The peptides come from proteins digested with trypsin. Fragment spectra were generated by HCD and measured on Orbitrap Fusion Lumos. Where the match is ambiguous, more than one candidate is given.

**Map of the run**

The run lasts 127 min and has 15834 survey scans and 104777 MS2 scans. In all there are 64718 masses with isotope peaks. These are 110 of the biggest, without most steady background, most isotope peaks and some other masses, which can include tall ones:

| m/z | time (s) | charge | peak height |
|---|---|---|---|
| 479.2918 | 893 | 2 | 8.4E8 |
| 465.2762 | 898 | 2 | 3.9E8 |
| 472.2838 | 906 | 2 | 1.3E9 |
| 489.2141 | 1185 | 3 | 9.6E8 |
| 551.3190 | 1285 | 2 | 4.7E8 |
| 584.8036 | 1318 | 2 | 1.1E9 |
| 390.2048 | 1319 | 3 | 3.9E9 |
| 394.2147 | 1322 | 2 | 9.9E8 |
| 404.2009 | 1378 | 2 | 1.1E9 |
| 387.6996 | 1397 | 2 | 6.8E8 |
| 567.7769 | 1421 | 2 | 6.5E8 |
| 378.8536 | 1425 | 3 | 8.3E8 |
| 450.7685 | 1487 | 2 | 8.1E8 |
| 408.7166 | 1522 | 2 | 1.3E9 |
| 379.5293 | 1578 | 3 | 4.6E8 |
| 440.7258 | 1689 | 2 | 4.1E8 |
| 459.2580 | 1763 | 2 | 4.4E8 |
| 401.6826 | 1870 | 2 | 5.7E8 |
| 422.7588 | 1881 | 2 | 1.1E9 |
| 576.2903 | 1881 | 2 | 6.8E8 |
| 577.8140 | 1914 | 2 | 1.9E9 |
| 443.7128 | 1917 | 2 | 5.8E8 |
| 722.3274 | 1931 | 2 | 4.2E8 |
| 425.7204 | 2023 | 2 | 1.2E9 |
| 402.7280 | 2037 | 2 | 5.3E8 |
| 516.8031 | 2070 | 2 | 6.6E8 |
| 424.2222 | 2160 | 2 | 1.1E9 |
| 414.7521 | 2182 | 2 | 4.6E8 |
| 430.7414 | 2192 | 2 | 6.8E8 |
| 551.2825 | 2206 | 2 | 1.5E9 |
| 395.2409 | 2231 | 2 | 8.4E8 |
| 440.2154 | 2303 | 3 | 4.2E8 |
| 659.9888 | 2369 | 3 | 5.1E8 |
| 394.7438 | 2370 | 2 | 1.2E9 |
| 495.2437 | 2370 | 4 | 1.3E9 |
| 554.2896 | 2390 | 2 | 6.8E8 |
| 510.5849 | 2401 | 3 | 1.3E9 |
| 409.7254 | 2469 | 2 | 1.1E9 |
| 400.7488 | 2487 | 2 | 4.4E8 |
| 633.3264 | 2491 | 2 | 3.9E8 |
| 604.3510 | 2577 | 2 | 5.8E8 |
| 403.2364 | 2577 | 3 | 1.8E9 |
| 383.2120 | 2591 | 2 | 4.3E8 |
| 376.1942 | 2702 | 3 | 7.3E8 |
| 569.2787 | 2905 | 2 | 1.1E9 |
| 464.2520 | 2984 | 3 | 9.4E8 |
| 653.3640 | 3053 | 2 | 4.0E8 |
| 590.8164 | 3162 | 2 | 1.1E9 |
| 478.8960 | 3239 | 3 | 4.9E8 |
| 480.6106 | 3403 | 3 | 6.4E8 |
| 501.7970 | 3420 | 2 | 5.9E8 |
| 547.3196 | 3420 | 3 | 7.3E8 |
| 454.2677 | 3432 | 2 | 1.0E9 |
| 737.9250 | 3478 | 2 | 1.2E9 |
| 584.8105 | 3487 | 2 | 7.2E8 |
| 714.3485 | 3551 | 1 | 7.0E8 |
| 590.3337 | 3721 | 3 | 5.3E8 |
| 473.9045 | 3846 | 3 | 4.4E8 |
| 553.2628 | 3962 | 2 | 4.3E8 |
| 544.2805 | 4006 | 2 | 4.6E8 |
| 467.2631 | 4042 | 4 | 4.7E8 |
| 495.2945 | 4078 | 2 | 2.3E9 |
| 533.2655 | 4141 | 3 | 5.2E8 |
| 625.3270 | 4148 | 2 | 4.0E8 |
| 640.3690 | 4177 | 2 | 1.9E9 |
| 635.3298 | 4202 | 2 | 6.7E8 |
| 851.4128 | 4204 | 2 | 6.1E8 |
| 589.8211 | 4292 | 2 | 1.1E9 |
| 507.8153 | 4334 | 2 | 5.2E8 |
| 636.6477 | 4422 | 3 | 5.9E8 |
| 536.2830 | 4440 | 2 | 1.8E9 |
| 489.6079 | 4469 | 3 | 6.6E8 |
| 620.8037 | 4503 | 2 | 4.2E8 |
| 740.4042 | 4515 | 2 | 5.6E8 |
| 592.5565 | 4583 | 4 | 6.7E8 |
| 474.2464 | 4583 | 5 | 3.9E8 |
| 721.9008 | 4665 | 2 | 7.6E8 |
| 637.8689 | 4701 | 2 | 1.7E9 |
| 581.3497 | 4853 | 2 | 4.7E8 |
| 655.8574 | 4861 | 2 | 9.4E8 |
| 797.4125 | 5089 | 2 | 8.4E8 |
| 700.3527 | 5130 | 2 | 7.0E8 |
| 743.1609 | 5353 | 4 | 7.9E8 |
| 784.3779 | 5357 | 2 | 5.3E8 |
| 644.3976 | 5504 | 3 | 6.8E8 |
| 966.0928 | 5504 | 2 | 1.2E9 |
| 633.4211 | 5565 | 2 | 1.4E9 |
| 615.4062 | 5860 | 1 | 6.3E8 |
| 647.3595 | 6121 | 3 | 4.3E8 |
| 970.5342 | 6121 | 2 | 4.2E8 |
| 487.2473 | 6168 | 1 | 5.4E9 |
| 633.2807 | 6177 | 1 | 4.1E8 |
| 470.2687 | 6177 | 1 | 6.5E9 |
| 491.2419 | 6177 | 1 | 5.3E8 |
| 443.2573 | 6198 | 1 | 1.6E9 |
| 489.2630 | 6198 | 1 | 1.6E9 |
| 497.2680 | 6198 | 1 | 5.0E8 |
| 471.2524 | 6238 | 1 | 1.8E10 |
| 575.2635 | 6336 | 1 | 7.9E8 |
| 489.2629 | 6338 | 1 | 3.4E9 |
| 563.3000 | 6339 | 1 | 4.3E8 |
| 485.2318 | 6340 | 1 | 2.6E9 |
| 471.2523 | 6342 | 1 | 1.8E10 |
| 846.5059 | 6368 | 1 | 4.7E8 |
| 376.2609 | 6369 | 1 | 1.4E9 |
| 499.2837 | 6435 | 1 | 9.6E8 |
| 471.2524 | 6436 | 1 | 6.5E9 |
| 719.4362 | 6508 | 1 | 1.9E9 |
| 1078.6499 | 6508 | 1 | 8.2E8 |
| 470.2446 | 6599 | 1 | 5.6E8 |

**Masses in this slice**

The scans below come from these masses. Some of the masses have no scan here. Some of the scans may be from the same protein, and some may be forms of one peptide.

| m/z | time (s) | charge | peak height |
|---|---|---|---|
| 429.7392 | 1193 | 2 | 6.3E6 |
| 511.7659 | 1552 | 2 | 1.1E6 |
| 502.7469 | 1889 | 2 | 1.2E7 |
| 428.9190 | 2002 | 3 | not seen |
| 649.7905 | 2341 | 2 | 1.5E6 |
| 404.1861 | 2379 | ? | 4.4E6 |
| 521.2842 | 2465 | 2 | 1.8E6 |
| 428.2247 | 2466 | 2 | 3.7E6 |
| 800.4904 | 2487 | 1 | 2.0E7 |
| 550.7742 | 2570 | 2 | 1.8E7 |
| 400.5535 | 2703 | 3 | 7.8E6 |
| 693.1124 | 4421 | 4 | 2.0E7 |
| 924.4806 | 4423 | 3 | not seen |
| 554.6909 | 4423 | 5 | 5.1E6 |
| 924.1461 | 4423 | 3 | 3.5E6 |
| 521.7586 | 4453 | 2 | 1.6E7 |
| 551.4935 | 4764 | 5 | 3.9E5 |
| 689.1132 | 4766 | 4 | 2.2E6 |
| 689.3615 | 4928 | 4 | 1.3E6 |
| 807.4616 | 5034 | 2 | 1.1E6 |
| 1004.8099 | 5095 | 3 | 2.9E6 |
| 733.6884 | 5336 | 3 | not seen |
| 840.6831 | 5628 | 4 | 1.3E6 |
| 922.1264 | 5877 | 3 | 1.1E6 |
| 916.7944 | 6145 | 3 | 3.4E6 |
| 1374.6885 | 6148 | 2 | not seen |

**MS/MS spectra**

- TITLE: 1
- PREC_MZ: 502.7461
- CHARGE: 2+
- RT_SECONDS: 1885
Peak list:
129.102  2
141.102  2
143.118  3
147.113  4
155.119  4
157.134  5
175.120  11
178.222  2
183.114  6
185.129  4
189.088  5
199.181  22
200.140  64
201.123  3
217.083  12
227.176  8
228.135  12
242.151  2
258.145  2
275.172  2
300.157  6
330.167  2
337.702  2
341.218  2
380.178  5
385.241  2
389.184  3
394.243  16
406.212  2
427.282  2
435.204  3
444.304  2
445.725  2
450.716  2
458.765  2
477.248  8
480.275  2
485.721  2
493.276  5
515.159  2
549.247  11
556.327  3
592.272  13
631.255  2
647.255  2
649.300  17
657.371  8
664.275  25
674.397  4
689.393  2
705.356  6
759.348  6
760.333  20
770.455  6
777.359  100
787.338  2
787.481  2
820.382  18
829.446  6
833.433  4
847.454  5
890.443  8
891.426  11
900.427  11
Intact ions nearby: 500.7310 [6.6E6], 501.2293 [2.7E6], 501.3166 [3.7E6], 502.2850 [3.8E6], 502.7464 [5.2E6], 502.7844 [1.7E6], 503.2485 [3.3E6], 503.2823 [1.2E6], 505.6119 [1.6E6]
Fragment annotation:
y1 +K	147.11
y2 +Q	275.17
y3 +C[+57.0215]	435.20
y4 +N	549.25
y5 +D	664.28
y6 +L	777.36
y6++	389.18
y7 +I	890.44
y7++	445.73
b2 +NI	228.14
b3 +L	341.22
y1-H2O	129.10
y2-NH3	258.15
y6-H2O	759.35
y6-NH3	760.33
y6-H2O++	380.18
a2	200.14
IL-CO internal	199.18
IL internal	227.18
Potential peptides: {"NILDNC[+57.0215]QK": "near certain, 99%"}
Further peaks fit a co-eluting peptide: SEITELRR (2+), giving y1 175.12, b2 217.08, b3 330.17, y3 444.30, y5 674.40, y6 787.48, b7 829.45

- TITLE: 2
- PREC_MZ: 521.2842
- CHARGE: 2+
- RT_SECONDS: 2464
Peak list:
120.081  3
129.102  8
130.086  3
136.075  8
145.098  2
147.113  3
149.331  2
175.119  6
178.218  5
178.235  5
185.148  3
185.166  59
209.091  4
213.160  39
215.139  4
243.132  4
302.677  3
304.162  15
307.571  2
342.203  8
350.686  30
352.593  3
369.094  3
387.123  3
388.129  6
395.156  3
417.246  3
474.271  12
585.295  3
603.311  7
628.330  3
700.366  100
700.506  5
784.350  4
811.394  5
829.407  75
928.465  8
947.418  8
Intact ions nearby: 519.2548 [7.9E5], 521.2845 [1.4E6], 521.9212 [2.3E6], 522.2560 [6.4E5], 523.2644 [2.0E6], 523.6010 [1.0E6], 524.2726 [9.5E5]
Fragment annotation:
y1 +R	175.12
y2 +E	304.16
y3 +I	417.25
y4 +G	474.27
y5 +E	603.31
y6 +P	700.37
y6++	350.69
y7 +E	829.41
b2 +LV	213.16
b3 +E	342.20
y5-H2O	585.30
y7-H2O	811.39
a2	185.17
IE-CO internal	215.14
IE internal	243.13
Potential peptides: {"LVEPEGIER": "near certain, 99%"}

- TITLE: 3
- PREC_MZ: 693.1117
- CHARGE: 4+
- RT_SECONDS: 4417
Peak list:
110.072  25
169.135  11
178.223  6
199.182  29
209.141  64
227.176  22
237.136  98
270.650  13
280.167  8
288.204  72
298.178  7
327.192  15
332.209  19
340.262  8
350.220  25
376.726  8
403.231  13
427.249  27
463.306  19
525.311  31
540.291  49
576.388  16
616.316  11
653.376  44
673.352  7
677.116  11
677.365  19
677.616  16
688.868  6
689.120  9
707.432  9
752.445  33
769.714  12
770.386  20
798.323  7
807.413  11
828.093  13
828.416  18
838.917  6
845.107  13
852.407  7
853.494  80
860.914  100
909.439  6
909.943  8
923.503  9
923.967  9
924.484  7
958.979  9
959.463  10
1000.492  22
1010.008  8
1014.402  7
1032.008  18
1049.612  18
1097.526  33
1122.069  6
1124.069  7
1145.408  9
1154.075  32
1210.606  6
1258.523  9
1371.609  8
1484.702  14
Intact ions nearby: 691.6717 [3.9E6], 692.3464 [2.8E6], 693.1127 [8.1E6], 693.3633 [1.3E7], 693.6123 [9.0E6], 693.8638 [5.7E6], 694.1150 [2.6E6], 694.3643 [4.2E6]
Fragment annotation:
y2 +IR	288.20
y3 +D	403.23
y4 +H	540.29
y4++	270.65
y5 +I	653.38
y5++	327.19
y6 +V	752.45
y6++	376.73
y7 +T	853.49
y7++	427.25
y9 +PV	1049.61
y9++	525.31
y14++	770.39
y15++ +H	838.92
y17++ +GL	923.97
y17+++	616.32
y19++ +TD	1032.01
y20++ +M	1097.53
y21++ +I	1154.08
y21+++	769.71
y22++ +I	1210.61
y22+++	807.41
y23+++ +I	845.11
b2 +HV	237.14
b3 +I	350.22
b4 +I	463.31
b5 +I	576.39
b6 +M	707.43
b8 +TD	923.50
b16++	860.91
b17++ +P	909.44
b18++ +V	958.98
y21-CH4SO++	1122.07
b3-H2O	332.21
b16-NH3++	852.41
b19-H2O++	1000.49
a2	209.14
precursor-CH4SO++++	677.12
II-CO internal	199.18
II internal	227.18
PVT-H2O internal	280.17
PVT internal	298.18
III internal	340.26
imm(H)	110.07
precursor-CH4SO++++ isotope	677.37
precursor-CH4SO++++ 2nd isotope	677.62
b17++ isotope	909.94
Potential peptides: {"HVIIIMTDGLHNM[+15.9949]GGDPVTVIHDIR": "near certain, 99%"}

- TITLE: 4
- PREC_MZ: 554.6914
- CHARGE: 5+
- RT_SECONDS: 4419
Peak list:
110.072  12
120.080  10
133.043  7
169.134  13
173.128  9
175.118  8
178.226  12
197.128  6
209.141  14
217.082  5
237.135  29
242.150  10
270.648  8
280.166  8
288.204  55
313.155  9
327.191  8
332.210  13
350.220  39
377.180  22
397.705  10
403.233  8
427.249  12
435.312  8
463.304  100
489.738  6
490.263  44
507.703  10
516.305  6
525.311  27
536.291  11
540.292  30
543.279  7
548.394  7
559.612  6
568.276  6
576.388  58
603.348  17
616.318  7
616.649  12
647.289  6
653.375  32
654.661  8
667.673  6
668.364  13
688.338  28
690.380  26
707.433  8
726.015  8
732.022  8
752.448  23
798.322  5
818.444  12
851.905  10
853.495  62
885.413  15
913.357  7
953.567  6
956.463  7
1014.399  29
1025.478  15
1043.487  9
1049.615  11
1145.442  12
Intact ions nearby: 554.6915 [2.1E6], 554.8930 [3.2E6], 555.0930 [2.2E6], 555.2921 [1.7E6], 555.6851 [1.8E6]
Same neutral mass as scan 3, in a different charge state and at about the same time. The peaks in common include that scan's y5, y5++, y6, y7, y7++, y9, y9++ and y17+++.
Fragment annotation:
y1 +R	175.12
y2 +I	288.20
y3 +D	403.23
y4 +H	540.29
y4++	270.65
y5 +I	653.38
y5++	327.19
y6 +V	752.45
y7 +T	853.50
y7++	427.25
y9 +PV	1049.62
y9++	525.31
y15+++	559.61
y17+++ +GL	616.32
y18+++ +D	654.66
y19+++ +T	688.34
y20+++ +M	732.02
b2 +HV	237.14
b3 +I	350.22
b4 +I	463.30
b5 +I	576.39
b6 +M	707.43
y9-H2O++	516.31
b3-H2O	332.21
b16-H2O++	851.91
a2	209.14
a4	435.31
a5	548.39
PV-CO internal	169.13
PV internal	197.13
TD internal	217.08
imm(H)	110.07
y17+++ isotope	616.65
Potential peptides: {"HVIIIMTDGLHNM[+15.9949]GGDPVTVIHDIR": "very likely, 95%"}

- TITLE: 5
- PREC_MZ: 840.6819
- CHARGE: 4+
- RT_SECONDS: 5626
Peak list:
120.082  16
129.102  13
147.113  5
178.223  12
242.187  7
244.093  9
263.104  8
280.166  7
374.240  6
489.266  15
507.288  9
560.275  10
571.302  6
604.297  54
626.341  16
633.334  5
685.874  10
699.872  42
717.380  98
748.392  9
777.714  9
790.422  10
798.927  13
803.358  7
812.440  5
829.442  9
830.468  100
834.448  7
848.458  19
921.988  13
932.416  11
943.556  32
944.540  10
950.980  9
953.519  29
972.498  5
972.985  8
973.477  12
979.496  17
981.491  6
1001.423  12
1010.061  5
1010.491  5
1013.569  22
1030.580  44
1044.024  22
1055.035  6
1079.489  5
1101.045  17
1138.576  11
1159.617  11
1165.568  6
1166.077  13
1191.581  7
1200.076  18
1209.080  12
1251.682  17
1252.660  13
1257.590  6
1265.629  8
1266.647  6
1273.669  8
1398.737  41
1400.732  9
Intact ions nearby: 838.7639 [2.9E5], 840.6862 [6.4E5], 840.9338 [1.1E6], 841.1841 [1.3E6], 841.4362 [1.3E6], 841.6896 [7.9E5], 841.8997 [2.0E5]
Fragment annotation:
y1 +K	147.11
y3 +NI	374.24
y4 +D	489.27
y5 +D	604.30
y6 +L	717.38
y7 +L	830.47
y8 +L	943.56
y9 +S	1030.58
y10 +E	1159.62
y11 +N	1273.67
y17++	981.49
y18++ +F	1055.04
y21++ +FYL	1266.65
b2 +LK	242.19
b5 +DVD	571.30
b9	1138.58
b10 +L	1251.68
b10++	626.34
b11 +F	1398.74
b11++	699.87
b12++ +P	748.39
b13++ +T	798.93
b14++ +V	848.46
b15++ +F	921.99
b16++ +D	979.50
b17++ +E	1044.02
b18++ +N	1101.05
b19++ +E	1165.57
b20++ +S	1209.08
b21++ +L	1265.63
y1-H2O	129.10
y7-H2O	812.44
y9-NH3	1013.57
y9-NH3++	507.29
y17-H2O++	972.50
y17-NH3++	972.99
b20-H2O++	1200.08
EN internal	244.09
FD internal	263.10
PTVFD internal	560.28
imm(F)	120.08
b19++ isotope	1166.08
Potential peptides: {"LKDVDKEFYLFPTVFDENESLLLDDNIK": "near certain, 99%"}

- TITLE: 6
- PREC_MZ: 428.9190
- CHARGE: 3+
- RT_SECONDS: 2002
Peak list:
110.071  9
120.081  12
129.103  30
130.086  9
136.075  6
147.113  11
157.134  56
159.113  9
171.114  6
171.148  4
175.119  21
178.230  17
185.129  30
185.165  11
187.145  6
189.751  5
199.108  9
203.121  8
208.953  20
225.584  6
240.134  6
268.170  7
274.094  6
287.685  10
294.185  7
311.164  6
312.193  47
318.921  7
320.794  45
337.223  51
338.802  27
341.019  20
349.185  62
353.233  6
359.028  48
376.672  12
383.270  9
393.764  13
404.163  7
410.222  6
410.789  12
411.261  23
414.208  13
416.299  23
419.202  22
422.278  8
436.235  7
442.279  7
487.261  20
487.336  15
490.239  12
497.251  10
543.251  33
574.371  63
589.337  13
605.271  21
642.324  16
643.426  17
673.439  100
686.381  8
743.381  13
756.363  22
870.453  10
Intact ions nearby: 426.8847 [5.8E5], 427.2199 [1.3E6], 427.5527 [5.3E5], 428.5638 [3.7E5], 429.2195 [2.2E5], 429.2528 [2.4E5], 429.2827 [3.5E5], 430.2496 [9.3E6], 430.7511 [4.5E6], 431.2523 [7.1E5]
Fragment annotation:
y1 +R	175.12
y3 +LK	416.30
y5 +NI	643.43
b3 +REQ	414.21
b4 +E	543.25
b5 +V	642.32
b6 +N	756.36
Potential peptides: {"REQEVNILKR": "very likely, 85%"}

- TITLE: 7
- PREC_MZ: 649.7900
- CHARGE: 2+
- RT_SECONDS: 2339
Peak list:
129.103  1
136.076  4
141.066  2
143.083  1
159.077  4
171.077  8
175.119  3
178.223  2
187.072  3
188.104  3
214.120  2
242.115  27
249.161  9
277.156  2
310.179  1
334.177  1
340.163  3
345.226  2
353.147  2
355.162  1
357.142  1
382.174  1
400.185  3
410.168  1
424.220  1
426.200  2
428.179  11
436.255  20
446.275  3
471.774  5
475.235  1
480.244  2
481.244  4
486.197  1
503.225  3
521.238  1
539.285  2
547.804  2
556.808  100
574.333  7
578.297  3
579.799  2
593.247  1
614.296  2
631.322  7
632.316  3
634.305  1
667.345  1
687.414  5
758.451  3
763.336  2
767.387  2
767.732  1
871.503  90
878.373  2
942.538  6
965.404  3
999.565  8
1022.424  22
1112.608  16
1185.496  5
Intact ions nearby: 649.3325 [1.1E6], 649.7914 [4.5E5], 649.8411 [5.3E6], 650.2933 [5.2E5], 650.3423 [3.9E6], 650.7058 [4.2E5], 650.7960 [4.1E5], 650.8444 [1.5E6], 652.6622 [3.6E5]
Fragment annotation:
y1 +R	175.12
y5	634.31
y6 +E	763.34
y6++	382.17
y7 +D	878.37
y8 +S	965.40
y9 +G	1022.42
y10 +Y	1185.50
y10++	593.25
b2 +IY	277.16
b3 +G	334.18
a2	249.16
imm(Y)	136.08
Potential peptides: {"IYGSDEDLC[+57.0215]AR": "very likely, 90%"}

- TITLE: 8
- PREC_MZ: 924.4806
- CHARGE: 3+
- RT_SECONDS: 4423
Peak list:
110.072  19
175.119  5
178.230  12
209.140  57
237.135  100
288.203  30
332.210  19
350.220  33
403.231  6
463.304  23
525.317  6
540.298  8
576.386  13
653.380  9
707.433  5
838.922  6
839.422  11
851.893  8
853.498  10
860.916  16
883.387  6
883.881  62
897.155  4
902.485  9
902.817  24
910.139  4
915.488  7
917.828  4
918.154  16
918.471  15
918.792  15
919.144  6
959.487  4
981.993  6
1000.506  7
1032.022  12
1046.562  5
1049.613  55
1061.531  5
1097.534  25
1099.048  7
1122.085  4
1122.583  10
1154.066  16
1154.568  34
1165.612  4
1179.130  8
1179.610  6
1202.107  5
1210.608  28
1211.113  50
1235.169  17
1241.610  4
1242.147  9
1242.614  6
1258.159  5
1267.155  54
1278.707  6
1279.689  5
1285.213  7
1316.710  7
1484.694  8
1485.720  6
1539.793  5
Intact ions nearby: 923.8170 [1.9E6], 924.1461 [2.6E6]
Fragment annotation:
y1 +R	175.12
y2 +I	288.20
y3 +D	403.23
y4 +H	540.30
y5 +I	653.38
y7 +TV	853.50
y9 +PV	1049.61
y9++	525.32
y15++	838.92
y19++	1032.02
y20++ +M	1097.53
y21++ +I	1154.07
y22++ +I	1210.61
y23++ +I	1267.16
b2 +HV	237.14
b3 +I	350.22
b4 +I	463.30
b5 +I	576.39
b6 +M	707.43
b16++	860.92
b23++	1241.61
y22-NH3++	1202.11
y23-H2O++	1258.16
b3-H2O	332.21
b16-H2O++	851.89
b19-H2O++	1000.51
a2	209.14
precursor-CH4SO+++	902.49
imm(H)	110.07
y15++ isotope	839.42
precursor-CH4SO+++ isotope	902.82
y21++ isotope	1154.57
y22++ isotope	1211.11
Potential peptides: {"HVIIIMTDGLHNM[+15.9949]GGDPVTVIHDIR selected as M+2": "near certain, 99%"}

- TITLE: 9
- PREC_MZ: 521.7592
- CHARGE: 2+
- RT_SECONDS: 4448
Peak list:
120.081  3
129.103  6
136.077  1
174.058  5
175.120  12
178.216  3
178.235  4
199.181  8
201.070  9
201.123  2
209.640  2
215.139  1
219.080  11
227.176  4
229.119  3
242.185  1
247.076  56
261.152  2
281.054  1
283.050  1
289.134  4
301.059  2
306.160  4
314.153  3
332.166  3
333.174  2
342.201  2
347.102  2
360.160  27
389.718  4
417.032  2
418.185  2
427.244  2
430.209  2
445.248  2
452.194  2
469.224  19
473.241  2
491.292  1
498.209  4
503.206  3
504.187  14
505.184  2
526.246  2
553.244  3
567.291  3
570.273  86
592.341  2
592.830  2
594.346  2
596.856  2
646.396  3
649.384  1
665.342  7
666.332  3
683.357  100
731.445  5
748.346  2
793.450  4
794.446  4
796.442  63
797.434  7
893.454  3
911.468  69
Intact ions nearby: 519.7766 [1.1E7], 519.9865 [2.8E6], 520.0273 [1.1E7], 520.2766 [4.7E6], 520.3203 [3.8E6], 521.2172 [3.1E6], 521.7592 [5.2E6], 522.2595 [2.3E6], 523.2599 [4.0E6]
Fragment annotation:
y1 +R	175.12
y2 +M	306.16
y3 +Y	469.22
y4 +T	570.27
y5 +L	683.36
y6 +I	796.44
y7 +D	911.47
b2 +MD	247.08
b3 +I	360.16
b4 +L	473.24
y2-NH3	289.13
y3-NH3	452.19
y4-NH3	553.24
y5-H2O	665.34
y5-NH3	666.33
y5-H2O++	333.17
y6-H2O++	389.72
y7-H2O	893.45
a2	219.08
a3	332.17
a4	445.25
IL-CO internal	199.18
DI-CO internal	201.12
LT internal	215.14
IL internal	227.18
DI internal	229.12
DIL internal	342.20
ILTY internal	491.29
imm(Y)	136.08
Potential peptides: {"MDILTYMR": "near certain, 99%"}

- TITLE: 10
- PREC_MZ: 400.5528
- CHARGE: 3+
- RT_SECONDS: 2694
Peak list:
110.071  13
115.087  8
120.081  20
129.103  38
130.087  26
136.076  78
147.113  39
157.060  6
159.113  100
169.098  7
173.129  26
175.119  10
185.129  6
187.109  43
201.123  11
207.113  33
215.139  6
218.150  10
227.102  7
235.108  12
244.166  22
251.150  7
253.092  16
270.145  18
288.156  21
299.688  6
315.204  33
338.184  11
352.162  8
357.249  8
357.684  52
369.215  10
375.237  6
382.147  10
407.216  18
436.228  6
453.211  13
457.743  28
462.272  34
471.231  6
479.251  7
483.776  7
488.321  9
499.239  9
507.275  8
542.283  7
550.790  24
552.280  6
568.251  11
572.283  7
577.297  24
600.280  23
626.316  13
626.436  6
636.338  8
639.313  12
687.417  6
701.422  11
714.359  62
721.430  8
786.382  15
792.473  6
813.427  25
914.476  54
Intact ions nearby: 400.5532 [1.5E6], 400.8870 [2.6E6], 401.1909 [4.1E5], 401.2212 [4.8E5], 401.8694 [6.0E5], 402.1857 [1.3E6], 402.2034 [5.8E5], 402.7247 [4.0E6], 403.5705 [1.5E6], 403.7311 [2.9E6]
Fragment annotation:
y1 +K	147.11
y2 +A	218.15
y3 +P	315.20
y4 +F	462.27
y5 +D	577.30
y6 +H	714.36
y6++	357.68
y7 +V	813.43
y7++	407.22
y8 +T	914.48
y8++	457.74
y9++ +V	507.28
y10++ +S	550.79
b2 +VS	187.11
y1-H2O	129.10
y1-NH3	130.09
y2-NH3	201.12
y10-NH3++	542.28
b2-H2O	169.10
b4-H2O	369.22
a2	159.11
HD internal	253.09
SVT-H2O internal	270.15
SVT internal	288.16
TVH internal	338.18
VHD internal	352.16
TVHD internal	453.21
imm(H)	110.07
imm(F)	120.08
Potential peptides: {"VSVTVHDFPAK": "near certain, 99%"}

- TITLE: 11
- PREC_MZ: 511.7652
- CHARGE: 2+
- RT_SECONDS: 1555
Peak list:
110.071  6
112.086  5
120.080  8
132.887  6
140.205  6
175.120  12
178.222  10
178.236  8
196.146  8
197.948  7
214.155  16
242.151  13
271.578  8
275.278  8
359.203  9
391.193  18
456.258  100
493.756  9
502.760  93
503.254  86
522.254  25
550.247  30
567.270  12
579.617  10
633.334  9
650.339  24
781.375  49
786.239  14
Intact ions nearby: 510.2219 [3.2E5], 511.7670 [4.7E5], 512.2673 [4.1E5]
Fragment annotation:
y1 +R	175.12
y3 +PS	359.20
y4 +P	456.26
y6 +GH	650.34
y7 +M	781.38
y7++	391.19
b2 +QL	242.15
b5 +MGH	567.27
b5-NH3	550.25
a2	214.16
precursor-H2O++	502.76
precursor-NH3++	503.25
imm(H)	110.07
imm(R-NH3)	112.09
Potential peptides: {"QLMGHPPSR": "near certain, 99%"}

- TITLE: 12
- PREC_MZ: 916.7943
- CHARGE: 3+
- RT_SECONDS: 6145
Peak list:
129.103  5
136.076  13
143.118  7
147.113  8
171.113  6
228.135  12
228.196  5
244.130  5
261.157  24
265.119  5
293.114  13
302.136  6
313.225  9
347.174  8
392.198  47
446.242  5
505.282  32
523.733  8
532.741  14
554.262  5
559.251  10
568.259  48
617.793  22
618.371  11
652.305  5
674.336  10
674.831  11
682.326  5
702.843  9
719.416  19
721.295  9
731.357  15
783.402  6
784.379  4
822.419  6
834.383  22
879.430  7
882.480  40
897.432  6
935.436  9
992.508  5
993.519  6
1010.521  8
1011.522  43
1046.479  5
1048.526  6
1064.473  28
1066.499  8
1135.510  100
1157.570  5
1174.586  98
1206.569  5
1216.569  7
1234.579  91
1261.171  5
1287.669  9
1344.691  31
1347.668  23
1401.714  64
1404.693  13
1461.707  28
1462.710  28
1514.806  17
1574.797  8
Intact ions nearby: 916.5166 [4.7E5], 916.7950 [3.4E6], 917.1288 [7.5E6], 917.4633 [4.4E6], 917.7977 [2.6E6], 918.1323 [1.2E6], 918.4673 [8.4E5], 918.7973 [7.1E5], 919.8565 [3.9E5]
Fragment annotation:
y1 +K	147.11
y2 +N	261.16
y3 +M	392.20
y4 +I	505.28
y5 +L	618.37
y6 +T	719.42
y7 +Y	882.48
y8 +E	1011.52
y9 +Y	1174.59
y10 +I	1287.67
y11 +G	1344.69
y12 +G	1401.71
y13 +L	1514.81
b6	721.30
b7 +I	834.38
b8 +T	935.44
b9 +E	1064.47
b9++	532.74
b10 +A	1135.51
b10++	568.26
b11 +V	1234.58
b11++	617.79
b12 +L	1347.67
b12++	674.34
b13 +G	1404.69
b13++	702.84
b14 +G	1461.71
b14++	731.36
b15 +I	1574.80
y1-H2O	129.10
y2-NH3	244.13
y8-H2O	993.52
y9-NH3	1157.57
b9-H2O++	523.73
b10-H2O++	559.25
b11-H2O	1216.57
AV-CO internal	143.12
AV internal	171.11
LGG internal	228.14
YT internal	265.12
YE internal	293.11
TEA internal	302.14
imm(Y)	136.08
b14 isotope	1462.71
Potential peptides: {"DFGTHYITEAVLGGIYEYTLIMNK": "near certain, 99%"}

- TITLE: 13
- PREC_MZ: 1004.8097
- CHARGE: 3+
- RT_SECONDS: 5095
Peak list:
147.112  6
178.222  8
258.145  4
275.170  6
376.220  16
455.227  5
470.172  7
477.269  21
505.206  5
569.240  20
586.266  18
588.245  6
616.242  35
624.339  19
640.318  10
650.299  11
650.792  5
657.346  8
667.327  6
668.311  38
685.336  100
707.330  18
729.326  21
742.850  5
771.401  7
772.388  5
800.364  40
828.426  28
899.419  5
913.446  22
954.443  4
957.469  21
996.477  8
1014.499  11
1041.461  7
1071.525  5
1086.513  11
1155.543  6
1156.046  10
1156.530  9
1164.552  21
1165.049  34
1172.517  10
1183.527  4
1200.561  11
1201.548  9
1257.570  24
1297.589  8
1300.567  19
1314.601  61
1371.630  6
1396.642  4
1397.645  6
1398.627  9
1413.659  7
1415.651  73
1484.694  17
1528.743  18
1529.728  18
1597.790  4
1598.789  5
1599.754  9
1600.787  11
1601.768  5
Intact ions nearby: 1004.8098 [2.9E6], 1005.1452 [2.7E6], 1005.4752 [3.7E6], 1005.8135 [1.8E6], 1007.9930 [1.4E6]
Fragment annotation:
y1 +K	147.11
y2 +Q	275.17
y3 +T	376.22
y4 +T	477.27
y5 +F	624.34
y6 +F	771.40
y7 +G	828.43
y8 +E	957.47
y9 +E	1086.51
y10 +N	1200.56
y11 +G	1257.57
y12 +G	1314.60
y13 +T	1415.65
y14 +I	1528.74
y15 +A	1599.75
y22++	1164.55
b6	586.27
b7 +V	685.34
b10 +PGD	954.44
b11 +S	1041.46
b12 +M	1172.52
b13 +Q	1300.57
b14 +L	1413.66
b15 +A	1484.69
b16 +I	1597.79
y2-NH3	258.15
y10-NH3	1183.53
y12-NH3	1297.59
y13-H2O	1397.65
y13-NH3	1398.63
y22-H2O++	1155.54
y22-NH3++	1156.05
b5-NH3	470.17
b6-NH3	569.24
b7-H2O	667.33
b7-NH3	668.31
b14-NH3	1396.64
a7	657.35
PGDSMQ internal	616.24
y22++ isotope	1165.05
b16 isotope	1598.79
Potential peptides: {"MGPSNVVPGDSMQLAITGGNEEGFFTTQK": "near certain, 99%"}

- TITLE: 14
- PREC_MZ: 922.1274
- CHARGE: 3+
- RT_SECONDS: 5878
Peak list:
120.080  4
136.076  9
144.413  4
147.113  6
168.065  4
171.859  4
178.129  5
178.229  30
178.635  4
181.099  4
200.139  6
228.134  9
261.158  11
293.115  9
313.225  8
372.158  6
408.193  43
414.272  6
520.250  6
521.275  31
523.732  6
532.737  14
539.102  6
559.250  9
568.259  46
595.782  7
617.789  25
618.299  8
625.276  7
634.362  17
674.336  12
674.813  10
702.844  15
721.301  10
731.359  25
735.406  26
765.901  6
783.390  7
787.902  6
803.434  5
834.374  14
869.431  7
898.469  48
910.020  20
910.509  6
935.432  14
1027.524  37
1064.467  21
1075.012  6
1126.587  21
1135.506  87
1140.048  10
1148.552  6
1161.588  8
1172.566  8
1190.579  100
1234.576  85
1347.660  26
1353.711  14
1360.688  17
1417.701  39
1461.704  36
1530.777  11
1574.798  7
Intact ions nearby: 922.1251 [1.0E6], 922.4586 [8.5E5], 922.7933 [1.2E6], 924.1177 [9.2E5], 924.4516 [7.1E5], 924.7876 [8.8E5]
Relative to scan 12, this peptide measures about 16.00 Da heavier. Shared peaks include scan 12's b12, b12++, b13++, b14, b14++, b15, y1 and y2. Moved by the same mass: scan 12's y3 to 408.19, y4 to 521.28, y5 to 634.36, y6 to 735.41, y7 to 898.47.
Fragment annotation:
y1 +K	147.11
y2 +N	261.16
y3 +M[+15.9949]	408.19
y4 +I	521.28
y5 +L	634.36
y6 +T	735.41
y7 +Y	898.47
y8 +E	1027.52
y9 +Y	1190.58
y9++	595.78
y11 +GI	1360.69
y12 +G	1417.70
y13 +L	1530.78
y13++	765.90
b6	721.30
b7 +I	834.37
b8 +T	935.43
b9 +E	1064.47
b9++	532.74
b10 +A	1135.51
b10++	568.26
b11 +V	1234.58
b11++	617.79
b12 +L	1347.66
b12++	674.34
b13++ +G	702.84
b14 +G	1461.70
b14++	731.36
b15 +I	1574.80
b15++	787.90
b16++ +Y	869.43
y9-CH4SO	1126.59
y9-H2O	1172.57
y12-CH4SO	1353.71
b9-H2O++	523.73
b10-H2O++	559.25
LGG internal	228.13
YE internal	293.12
imm(F)	120.08
imm(Y)	136.08
Potential peptides: {"DFGTHYITEAVLGGIYEYTLIM[+15.9949]NK": "near certain, 99%"}

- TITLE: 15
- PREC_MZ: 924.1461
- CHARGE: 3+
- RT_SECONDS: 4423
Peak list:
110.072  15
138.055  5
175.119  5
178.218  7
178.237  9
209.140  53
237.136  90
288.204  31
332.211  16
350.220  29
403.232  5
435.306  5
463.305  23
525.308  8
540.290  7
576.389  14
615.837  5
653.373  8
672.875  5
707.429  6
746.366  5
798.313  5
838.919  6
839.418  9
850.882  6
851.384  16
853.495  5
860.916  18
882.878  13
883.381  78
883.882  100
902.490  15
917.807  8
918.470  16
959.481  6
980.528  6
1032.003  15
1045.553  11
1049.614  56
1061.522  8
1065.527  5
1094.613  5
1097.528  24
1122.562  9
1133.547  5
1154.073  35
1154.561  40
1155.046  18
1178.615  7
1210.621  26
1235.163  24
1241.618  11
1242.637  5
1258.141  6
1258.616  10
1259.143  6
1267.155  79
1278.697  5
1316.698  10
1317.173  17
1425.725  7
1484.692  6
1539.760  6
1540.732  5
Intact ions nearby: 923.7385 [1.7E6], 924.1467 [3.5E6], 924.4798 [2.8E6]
Fragment annotation:
y1 +R	175.12
y2 +I	288.20
y3 +D	403.23
y4 +H	540.29
y5 +I	653.37
y7 +TV	853.50
y9 +PV	1049.61
y9++	525.31
y12 +GGD	1278.70
y13 +M[+15.9949]	1425.73
y14 +N	1539.76
y15++ +H	838.92
y19++	1032.00
y20++ +M	1097.53
y21++ +I	1154.07
y22++ +I	1210.62
y23++ +I	1267.16
y24++ +V	1316.70
b2 +HV	237.14
b3 +I	350.22
b4 +I	463.31
b5 +I	576.39
b6 +M	707.43
b9 +TDG	980.53
b11++ +LH	615.84
b16++	860.92
b23++	1241.62
y20-CH4SO++	1065.53
y22-CH4SO++	1178.62
y23-CH4SO++	1235.16
y23-H2O++	1258.14
b3-H2O	332.21
a2	209.14
a4	435.31
precursor-H2O+++	917.81
imm(H)	110.07
y15++ isotope	839.42
Potential peptides: {"HVIIIMTDGLHNM[+15.9949]GGDPVTVIHDIR selected as M+1": "near certain, 99%"}

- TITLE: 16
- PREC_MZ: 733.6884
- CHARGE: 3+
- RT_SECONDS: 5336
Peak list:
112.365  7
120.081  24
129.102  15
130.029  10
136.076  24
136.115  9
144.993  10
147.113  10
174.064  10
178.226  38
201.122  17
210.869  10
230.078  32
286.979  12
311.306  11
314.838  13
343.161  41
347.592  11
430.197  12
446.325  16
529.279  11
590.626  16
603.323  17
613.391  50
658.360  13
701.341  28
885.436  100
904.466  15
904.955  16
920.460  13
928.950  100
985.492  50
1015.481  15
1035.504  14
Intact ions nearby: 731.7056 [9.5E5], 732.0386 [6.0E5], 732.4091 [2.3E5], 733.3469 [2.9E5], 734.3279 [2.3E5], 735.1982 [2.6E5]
Fragment annotation:
y1 +K	147.11
y17++	885.44
y18++ +S	928.95
y19++ +L	985.49
b2 +ND	230.08
b3 +L	343.16
b4 +S	430.20
y1-H2O	129.10
LS internal	201.12
Potential peptides: {"NDLSPTTVMSEGAQNIVAAMK plus a sodium ion in place of a proton (+21.982 Da), site not determined": "toss-up, 40%"}

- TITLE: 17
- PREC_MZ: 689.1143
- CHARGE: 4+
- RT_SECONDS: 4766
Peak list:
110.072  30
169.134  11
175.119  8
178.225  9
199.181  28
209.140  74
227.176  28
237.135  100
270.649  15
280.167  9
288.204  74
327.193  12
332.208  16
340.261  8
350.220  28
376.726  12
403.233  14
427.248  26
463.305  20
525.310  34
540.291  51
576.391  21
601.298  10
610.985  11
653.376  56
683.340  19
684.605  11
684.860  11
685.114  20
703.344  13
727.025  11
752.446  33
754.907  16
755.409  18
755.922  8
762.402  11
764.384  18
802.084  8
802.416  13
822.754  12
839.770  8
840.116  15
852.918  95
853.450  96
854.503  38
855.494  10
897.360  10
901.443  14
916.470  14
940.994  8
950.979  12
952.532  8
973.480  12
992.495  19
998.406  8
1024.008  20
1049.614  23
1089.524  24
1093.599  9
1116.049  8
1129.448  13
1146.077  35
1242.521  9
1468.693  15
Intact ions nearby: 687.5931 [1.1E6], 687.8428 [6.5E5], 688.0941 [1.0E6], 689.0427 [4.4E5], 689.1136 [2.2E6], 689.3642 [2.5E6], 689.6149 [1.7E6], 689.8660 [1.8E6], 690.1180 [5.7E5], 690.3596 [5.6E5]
Against scan 3, this peptide measures about 15.99 Da lighter. Shared peaks include that scan's y4++, y5, y5++, y6, y6++, y7++, y9 and y9++. Shifted by that mass, divided by the ion's charge: scan 3's b16++ to 852.92, b17++ to 901.44, b18++ to 950.98, y17+++ to 610.99, y19++ to 1024.01.
Fragment annotation:
y1 +R	175.12
y2 +I	288.20
y3 +D	403.23
y4 +H	540.29
y4++	270.65
y5 +I	653.38
y5++	327.19
y6 +V	752.45
y6++	376.73
y7++ +T	427.25
y9 +PV	1049.61
y9++	525.31
y17+++	610.99
y18++ +D	973.48
y19++ +T	1024.01
y20++ +M	1089.52
y21++ +I	1146.08
y21+++	764.38
y22+++ +I	802.08
y23+++ +I	839.77
b2 +HV	237.14
b3 +I	350.22
b4 +I	463.31
b5 +I	576.39
b16++	852.92
b17++ +P	901.44
b17+++	601.30
b18++ +V	950.98
b23+++	822.75
b3-H2O	332.21
b19-H2O++	992.50
a2	209.14
precursor-H2O++++	684.61
precursor-NH3++++	684.86
II-CO internal	199.18
II internal	227.18
III internal	340.26
imm(H)	110.07
precursor-NH3++++ isotope	685.11
y22+++ isotope	802.42
Potential peptides: {"HVIIIMTDGLHNMGGDPVTVIHDIR": "near certain, 99%"}

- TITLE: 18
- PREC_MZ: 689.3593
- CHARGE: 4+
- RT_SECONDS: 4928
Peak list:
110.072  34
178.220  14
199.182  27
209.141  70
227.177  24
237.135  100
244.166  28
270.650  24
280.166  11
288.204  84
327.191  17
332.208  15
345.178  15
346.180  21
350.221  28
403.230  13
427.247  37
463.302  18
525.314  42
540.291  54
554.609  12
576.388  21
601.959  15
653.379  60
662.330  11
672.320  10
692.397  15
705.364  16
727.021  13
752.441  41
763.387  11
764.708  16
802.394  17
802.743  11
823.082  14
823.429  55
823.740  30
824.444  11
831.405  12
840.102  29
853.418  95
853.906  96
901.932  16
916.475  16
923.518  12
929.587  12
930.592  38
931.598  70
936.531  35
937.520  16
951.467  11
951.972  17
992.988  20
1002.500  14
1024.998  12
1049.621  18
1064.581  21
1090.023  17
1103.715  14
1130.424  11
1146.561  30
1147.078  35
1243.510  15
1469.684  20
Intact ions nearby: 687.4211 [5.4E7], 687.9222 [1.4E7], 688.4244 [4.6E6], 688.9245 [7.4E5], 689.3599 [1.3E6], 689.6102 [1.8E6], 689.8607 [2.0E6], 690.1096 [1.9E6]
Against scan 17, this peptide measures about 0.98 Da heavier. Recurring here: that scan's y4, y4++, y5, y5++, y6, y7++, y9 and y9++. Moved by the same mass, divided by the ion's charge: scan 17's b16++ to 853.42, b17++ to 901.93, b18++ to 951.47, b23+++ to 823.08, y20++ to 1090.02.
Fragment annotation:
y2 +IR	288.20
y3 +D	403.23
y4 +H	540.29
y4++	270.65
y5 +I	653.38
y5++	327.19
y6 +V	752.44
y7++ +T	427.25
y9 +PV	1049.62
y9++	525.31
y13++	705.36
y15++ +HN[+0.9840]	831.41
y15+++	554.61
y17++ +GL	916.48
y20++ +MTD	1090.02
y20+++	727.02
y21++ +I	1146.56
y21+++	764.71
y22+++ +I	802.39
y23+++ +I	840.10
b2 +HV	237.14
b3 +I	350.22
b4 +I	463.30
b5 +I	576.39
b8 +MTD	923.52
b16++	853.42
b17++ +P	901.93
b18++ +V	951.47
b23+++	823.08
b3-H2O	332.21
b19-H2O++	992.99
a2	209.14
II-CO internal	199.18
II internal	227.18
IMT internal	346.18
imm(H)	110.07
b18++ isotope	951.97
Potential peptides: {"HVIIIMTDGLHN[+0.9840]MGGDPVTVIHDIR": "very likely, 95%"}

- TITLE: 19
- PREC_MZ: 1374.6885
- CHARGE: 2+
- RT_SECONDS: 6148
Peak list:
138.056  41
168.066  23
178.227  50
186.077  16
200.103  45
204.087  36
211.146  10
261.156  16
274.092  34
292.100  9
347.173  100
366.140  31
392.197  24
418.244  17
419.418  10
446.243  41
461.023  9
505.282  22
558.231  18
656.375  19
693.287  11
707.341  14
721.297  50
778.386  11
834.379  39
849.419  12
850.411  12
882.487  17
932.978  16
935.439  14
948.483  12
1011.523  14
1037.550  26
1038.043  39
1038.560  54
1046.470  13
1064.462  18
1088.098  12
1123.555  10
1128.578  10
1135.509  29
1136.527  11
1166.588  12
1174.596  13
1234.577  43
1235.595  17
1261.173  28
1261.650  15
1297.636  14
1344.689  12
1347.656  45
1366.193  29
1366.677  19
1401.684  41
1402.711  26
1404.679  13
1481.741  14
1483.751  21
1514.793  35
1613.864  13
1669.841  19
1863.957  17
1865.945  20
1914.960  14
Same neutral mass as scan 12, in a different charge state and at about the same time. Shared peaks include that scan's y2, y3, y4, y7, y8, y9, y11 and y13.
Fragment annotation:
y2 +NK	261.16
y3 +M	392.20
y4 +I	505.28
y7 +YTL	882.49
y8 +E	1011.52
y9 +Y	1174.60
y11 +GI	1344.69
y13 +LG	1514.79
y14 +V	1613.86
b5	558.23
b6 +Y	721.30
b7 +I	834.38
b8 +T	935.44
b9 +E	1064.46
b10 +A	1135.51
b11 +V	1234.58
b12 +L	1347.66
b13 +G	1404.68
b9-H2O	1046.47
b22-H2O++	1235.60
Potential peptides: {"DFGTHYITEAVLGGIYEYTLIMNK": "near certain, 99%"}

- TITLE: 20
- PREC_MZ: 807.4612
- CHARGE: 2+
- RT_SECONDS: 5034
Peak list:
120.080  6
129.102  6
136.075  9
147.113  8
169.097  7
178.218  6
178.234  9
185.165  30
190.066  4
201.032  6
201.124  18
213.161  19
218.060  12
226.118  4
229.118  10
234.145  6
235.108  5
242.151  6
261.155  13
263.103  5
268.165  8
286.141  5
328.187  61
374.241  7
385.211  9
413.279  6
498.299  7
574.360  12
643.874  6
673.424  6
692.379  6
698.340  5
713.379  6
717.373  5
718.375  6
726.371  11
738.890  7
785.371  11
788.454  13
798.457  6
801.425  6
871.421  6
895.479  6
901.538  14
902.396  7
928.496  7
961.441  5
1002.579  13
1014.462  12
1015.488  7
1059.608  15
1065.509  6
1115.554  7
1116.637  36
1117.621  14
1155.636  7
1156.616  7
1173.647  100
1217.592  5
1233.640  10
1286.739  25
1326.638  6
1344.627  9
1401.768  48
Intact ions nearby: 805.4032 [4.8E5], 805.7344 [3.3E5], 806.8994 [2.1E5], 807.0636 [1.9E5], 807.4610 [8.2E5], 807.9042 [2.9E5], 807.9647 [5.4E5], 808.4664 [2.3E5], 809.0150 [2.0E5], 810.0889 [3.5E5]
Fragment annotation:
y1 +K	147.11
y2 +N	261.16
y3 +L	374.24
y5 +SL	574.36
y6 +V	673.42
y7 +D	788.45
y8 +L	901.54
y9 +T	1002.58
y10 +G	1059.61
y11 +G	1116.64
y12 +G	1173.65
y13 +L	1286.74
y13++	643.87
y14 +D	1401.77
b2 +VI	213.16
b3 +D	328.19
b5 +LG	498.30
b8 +GGT	713.38
y1-H2O	129.10
y12-H2O	1155.64
y12-NH3	1156.62
y14-H2O++	692.38
a2	185.17
precursor-H2O++	798.46
SL internal	201.12
ID internal	229.12
DLG internal	286.14
VSLL internal	413.28
Potential peptides: {"VIDLGGGTLDVSLLNK": "near certain, 99%"}
Source protein: Heat shock 70 kDa protein 13 (Hspa13, Q8BM72)

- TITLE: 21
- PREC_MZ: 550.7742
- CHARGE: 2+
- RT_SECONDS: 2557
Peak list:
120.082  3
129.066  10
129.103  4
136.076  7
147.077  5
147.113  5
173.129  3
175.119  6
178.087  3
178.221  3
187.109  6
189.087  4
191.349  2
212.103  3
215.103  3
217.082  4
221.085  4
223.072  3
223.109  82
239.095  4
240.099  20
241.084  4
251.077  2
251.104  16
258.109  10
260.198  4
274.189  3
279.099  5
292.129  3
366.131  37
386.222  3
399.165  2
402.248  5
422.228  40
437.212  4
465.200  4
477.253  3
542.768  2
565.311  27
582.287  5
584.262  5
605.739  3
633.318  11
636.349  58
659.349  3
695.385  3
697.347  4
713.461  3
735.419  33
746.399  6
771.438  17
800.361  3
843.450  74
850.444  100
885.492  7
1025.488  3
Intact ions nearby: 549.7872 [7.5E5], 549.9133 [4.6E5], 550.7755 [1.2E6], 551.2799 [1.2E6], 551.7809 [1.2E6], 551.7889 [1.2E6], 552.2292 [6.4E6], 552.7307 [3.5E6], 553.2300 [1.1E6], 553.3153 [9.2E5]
Fragment annotation:
y1 +R	175.12
y2 +V	274.19
y3 +Q	402.25
y4 +Y	565.31
y5 +A	636.35
y6 +V	735.42
y7 +D	850.44
b2 +SY	251.10
b3 +D	366.13
b4 +V	465.20
a2	223.11
DV-CO internal	187.11
DV internal	215.10
YD internal	279.10
YQ internal	292.13
imm(Y)	136.08
Potential peptides: {"SYDVAYQVR": "near certain, 99%"}

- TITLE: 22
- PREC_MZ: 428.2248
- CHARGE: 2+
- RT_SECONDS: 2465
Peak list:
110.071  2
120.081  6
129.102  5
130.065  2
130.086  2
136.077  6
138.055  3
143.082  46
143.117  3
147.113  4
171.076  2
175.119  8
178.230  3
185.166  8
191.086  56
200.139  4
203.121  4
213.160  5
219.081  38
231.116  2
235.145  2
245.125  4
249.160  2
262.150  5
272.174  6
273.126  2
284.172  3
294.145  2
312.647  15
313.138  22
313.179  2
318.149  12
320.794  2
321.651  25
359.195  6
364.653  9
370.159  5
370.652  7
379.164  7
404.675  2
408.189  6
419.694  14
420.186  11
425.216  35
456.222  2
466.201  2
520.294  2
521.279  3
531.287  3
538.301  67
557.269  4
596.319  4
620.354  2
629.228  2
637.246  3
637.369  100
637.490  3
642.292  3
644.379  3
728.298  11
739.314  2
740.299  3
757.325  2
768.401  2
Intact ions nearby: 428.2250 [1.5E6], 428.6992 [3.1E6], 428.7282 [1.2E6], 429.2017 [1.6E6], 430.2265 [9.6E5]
Fragment annotation:
y1 +R	175.12
y2 +S	262.15
y3 +Y	425.22
y4 +L	538.30
y5 +V	637.37
b2 +SM	219.08
b3 +V	318.15
y2-NH3	245.13
y3-NH3	408.19
y4-H2O	520.29
y4-NH3	521.28
a2	191.09
VL-CO internal	185.17
MV-CO internal	203.12
VL internal	213.16
MV internal	231.12
imm(Y)	136.08
Potential peptides: {"SMVLYSR": "near certain, 99%"}

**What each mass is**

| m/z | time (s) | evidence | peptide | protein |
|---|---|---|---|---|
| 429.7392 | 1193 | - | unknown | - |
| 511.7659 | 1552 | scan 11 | QLMGHPPSR | - |
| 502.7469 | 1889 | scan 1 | NILDNC[+57.0215]QK | - |
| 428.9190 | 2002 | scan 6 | REQEVNILKR | - |
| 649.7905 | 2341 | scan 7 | IYGSDEDLC[+57.0215]AR | - |
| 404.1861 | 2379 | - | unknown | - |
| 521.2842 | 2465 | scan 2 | LVEPEGIER | - |
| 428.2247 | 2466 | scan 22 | SMVLYSR | - |
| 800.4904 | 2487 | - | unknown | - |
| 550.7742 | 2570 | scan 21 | SYDVAYQVR | - |
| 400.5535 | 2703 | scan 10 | VSVTVHDFPAK | - |
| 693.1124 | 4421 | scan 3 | HVIIIMTDGLHNM[+15.9949]GGDPVTVIHDIR | - |
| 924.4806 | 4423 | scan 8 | HVIIIMTDGLHNM[+15.9949]GGDPVTVIHDIR selected as M+2 | - |
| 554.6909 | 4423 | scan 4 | HVIIIMTDGLHNM[+15.9949]GGDPVTVIHDIR | - |
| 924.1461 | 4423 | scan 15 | HVIIIMTDGLHNM[+15.9949]GGDPVTVIHDIR selected as M+1 | - |
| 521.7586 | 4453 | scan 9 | MDILTYMR | - |
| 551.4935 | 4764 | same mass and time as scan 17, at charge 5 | HVIIIMTDGLHNMGGDPVTVIHDIR | - |
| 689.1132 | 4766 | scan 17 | HVIIIMTDGLHNMGGDPVTVIHDIR | - |
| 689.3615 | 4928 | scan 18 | HVIIIMTDGLHN[+0.9840]MGGDPVTVIHDIR | - |
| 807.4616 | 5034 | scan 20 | VIDLGGGTLDVSLLNK | Hspa13 |
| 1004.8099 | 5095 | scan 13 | MGPSNVVPGDSMQLAITGGNEEGFFTTQK | - |
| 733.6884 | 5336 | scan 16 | NDLSPTTVMSEGAQNIVAAMK + a sodium ion in place of a proton (+21.982 Da) (site open) (only a guess) | - |
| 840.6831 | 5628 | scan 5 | LKDVDKEFYLFPTVFDENESLLLDDNIK | - |
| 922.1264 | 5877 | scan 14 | DFGTHYITEAVLGGIYEYTLIM[+15.9949]NK | - |
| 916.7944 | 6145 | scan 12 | DFGTHYITEAVLGGIYEYTLIMNK | - |
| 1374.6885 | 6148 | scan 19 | DFGTHYITEAVLGGIYEYTLIMNK | - |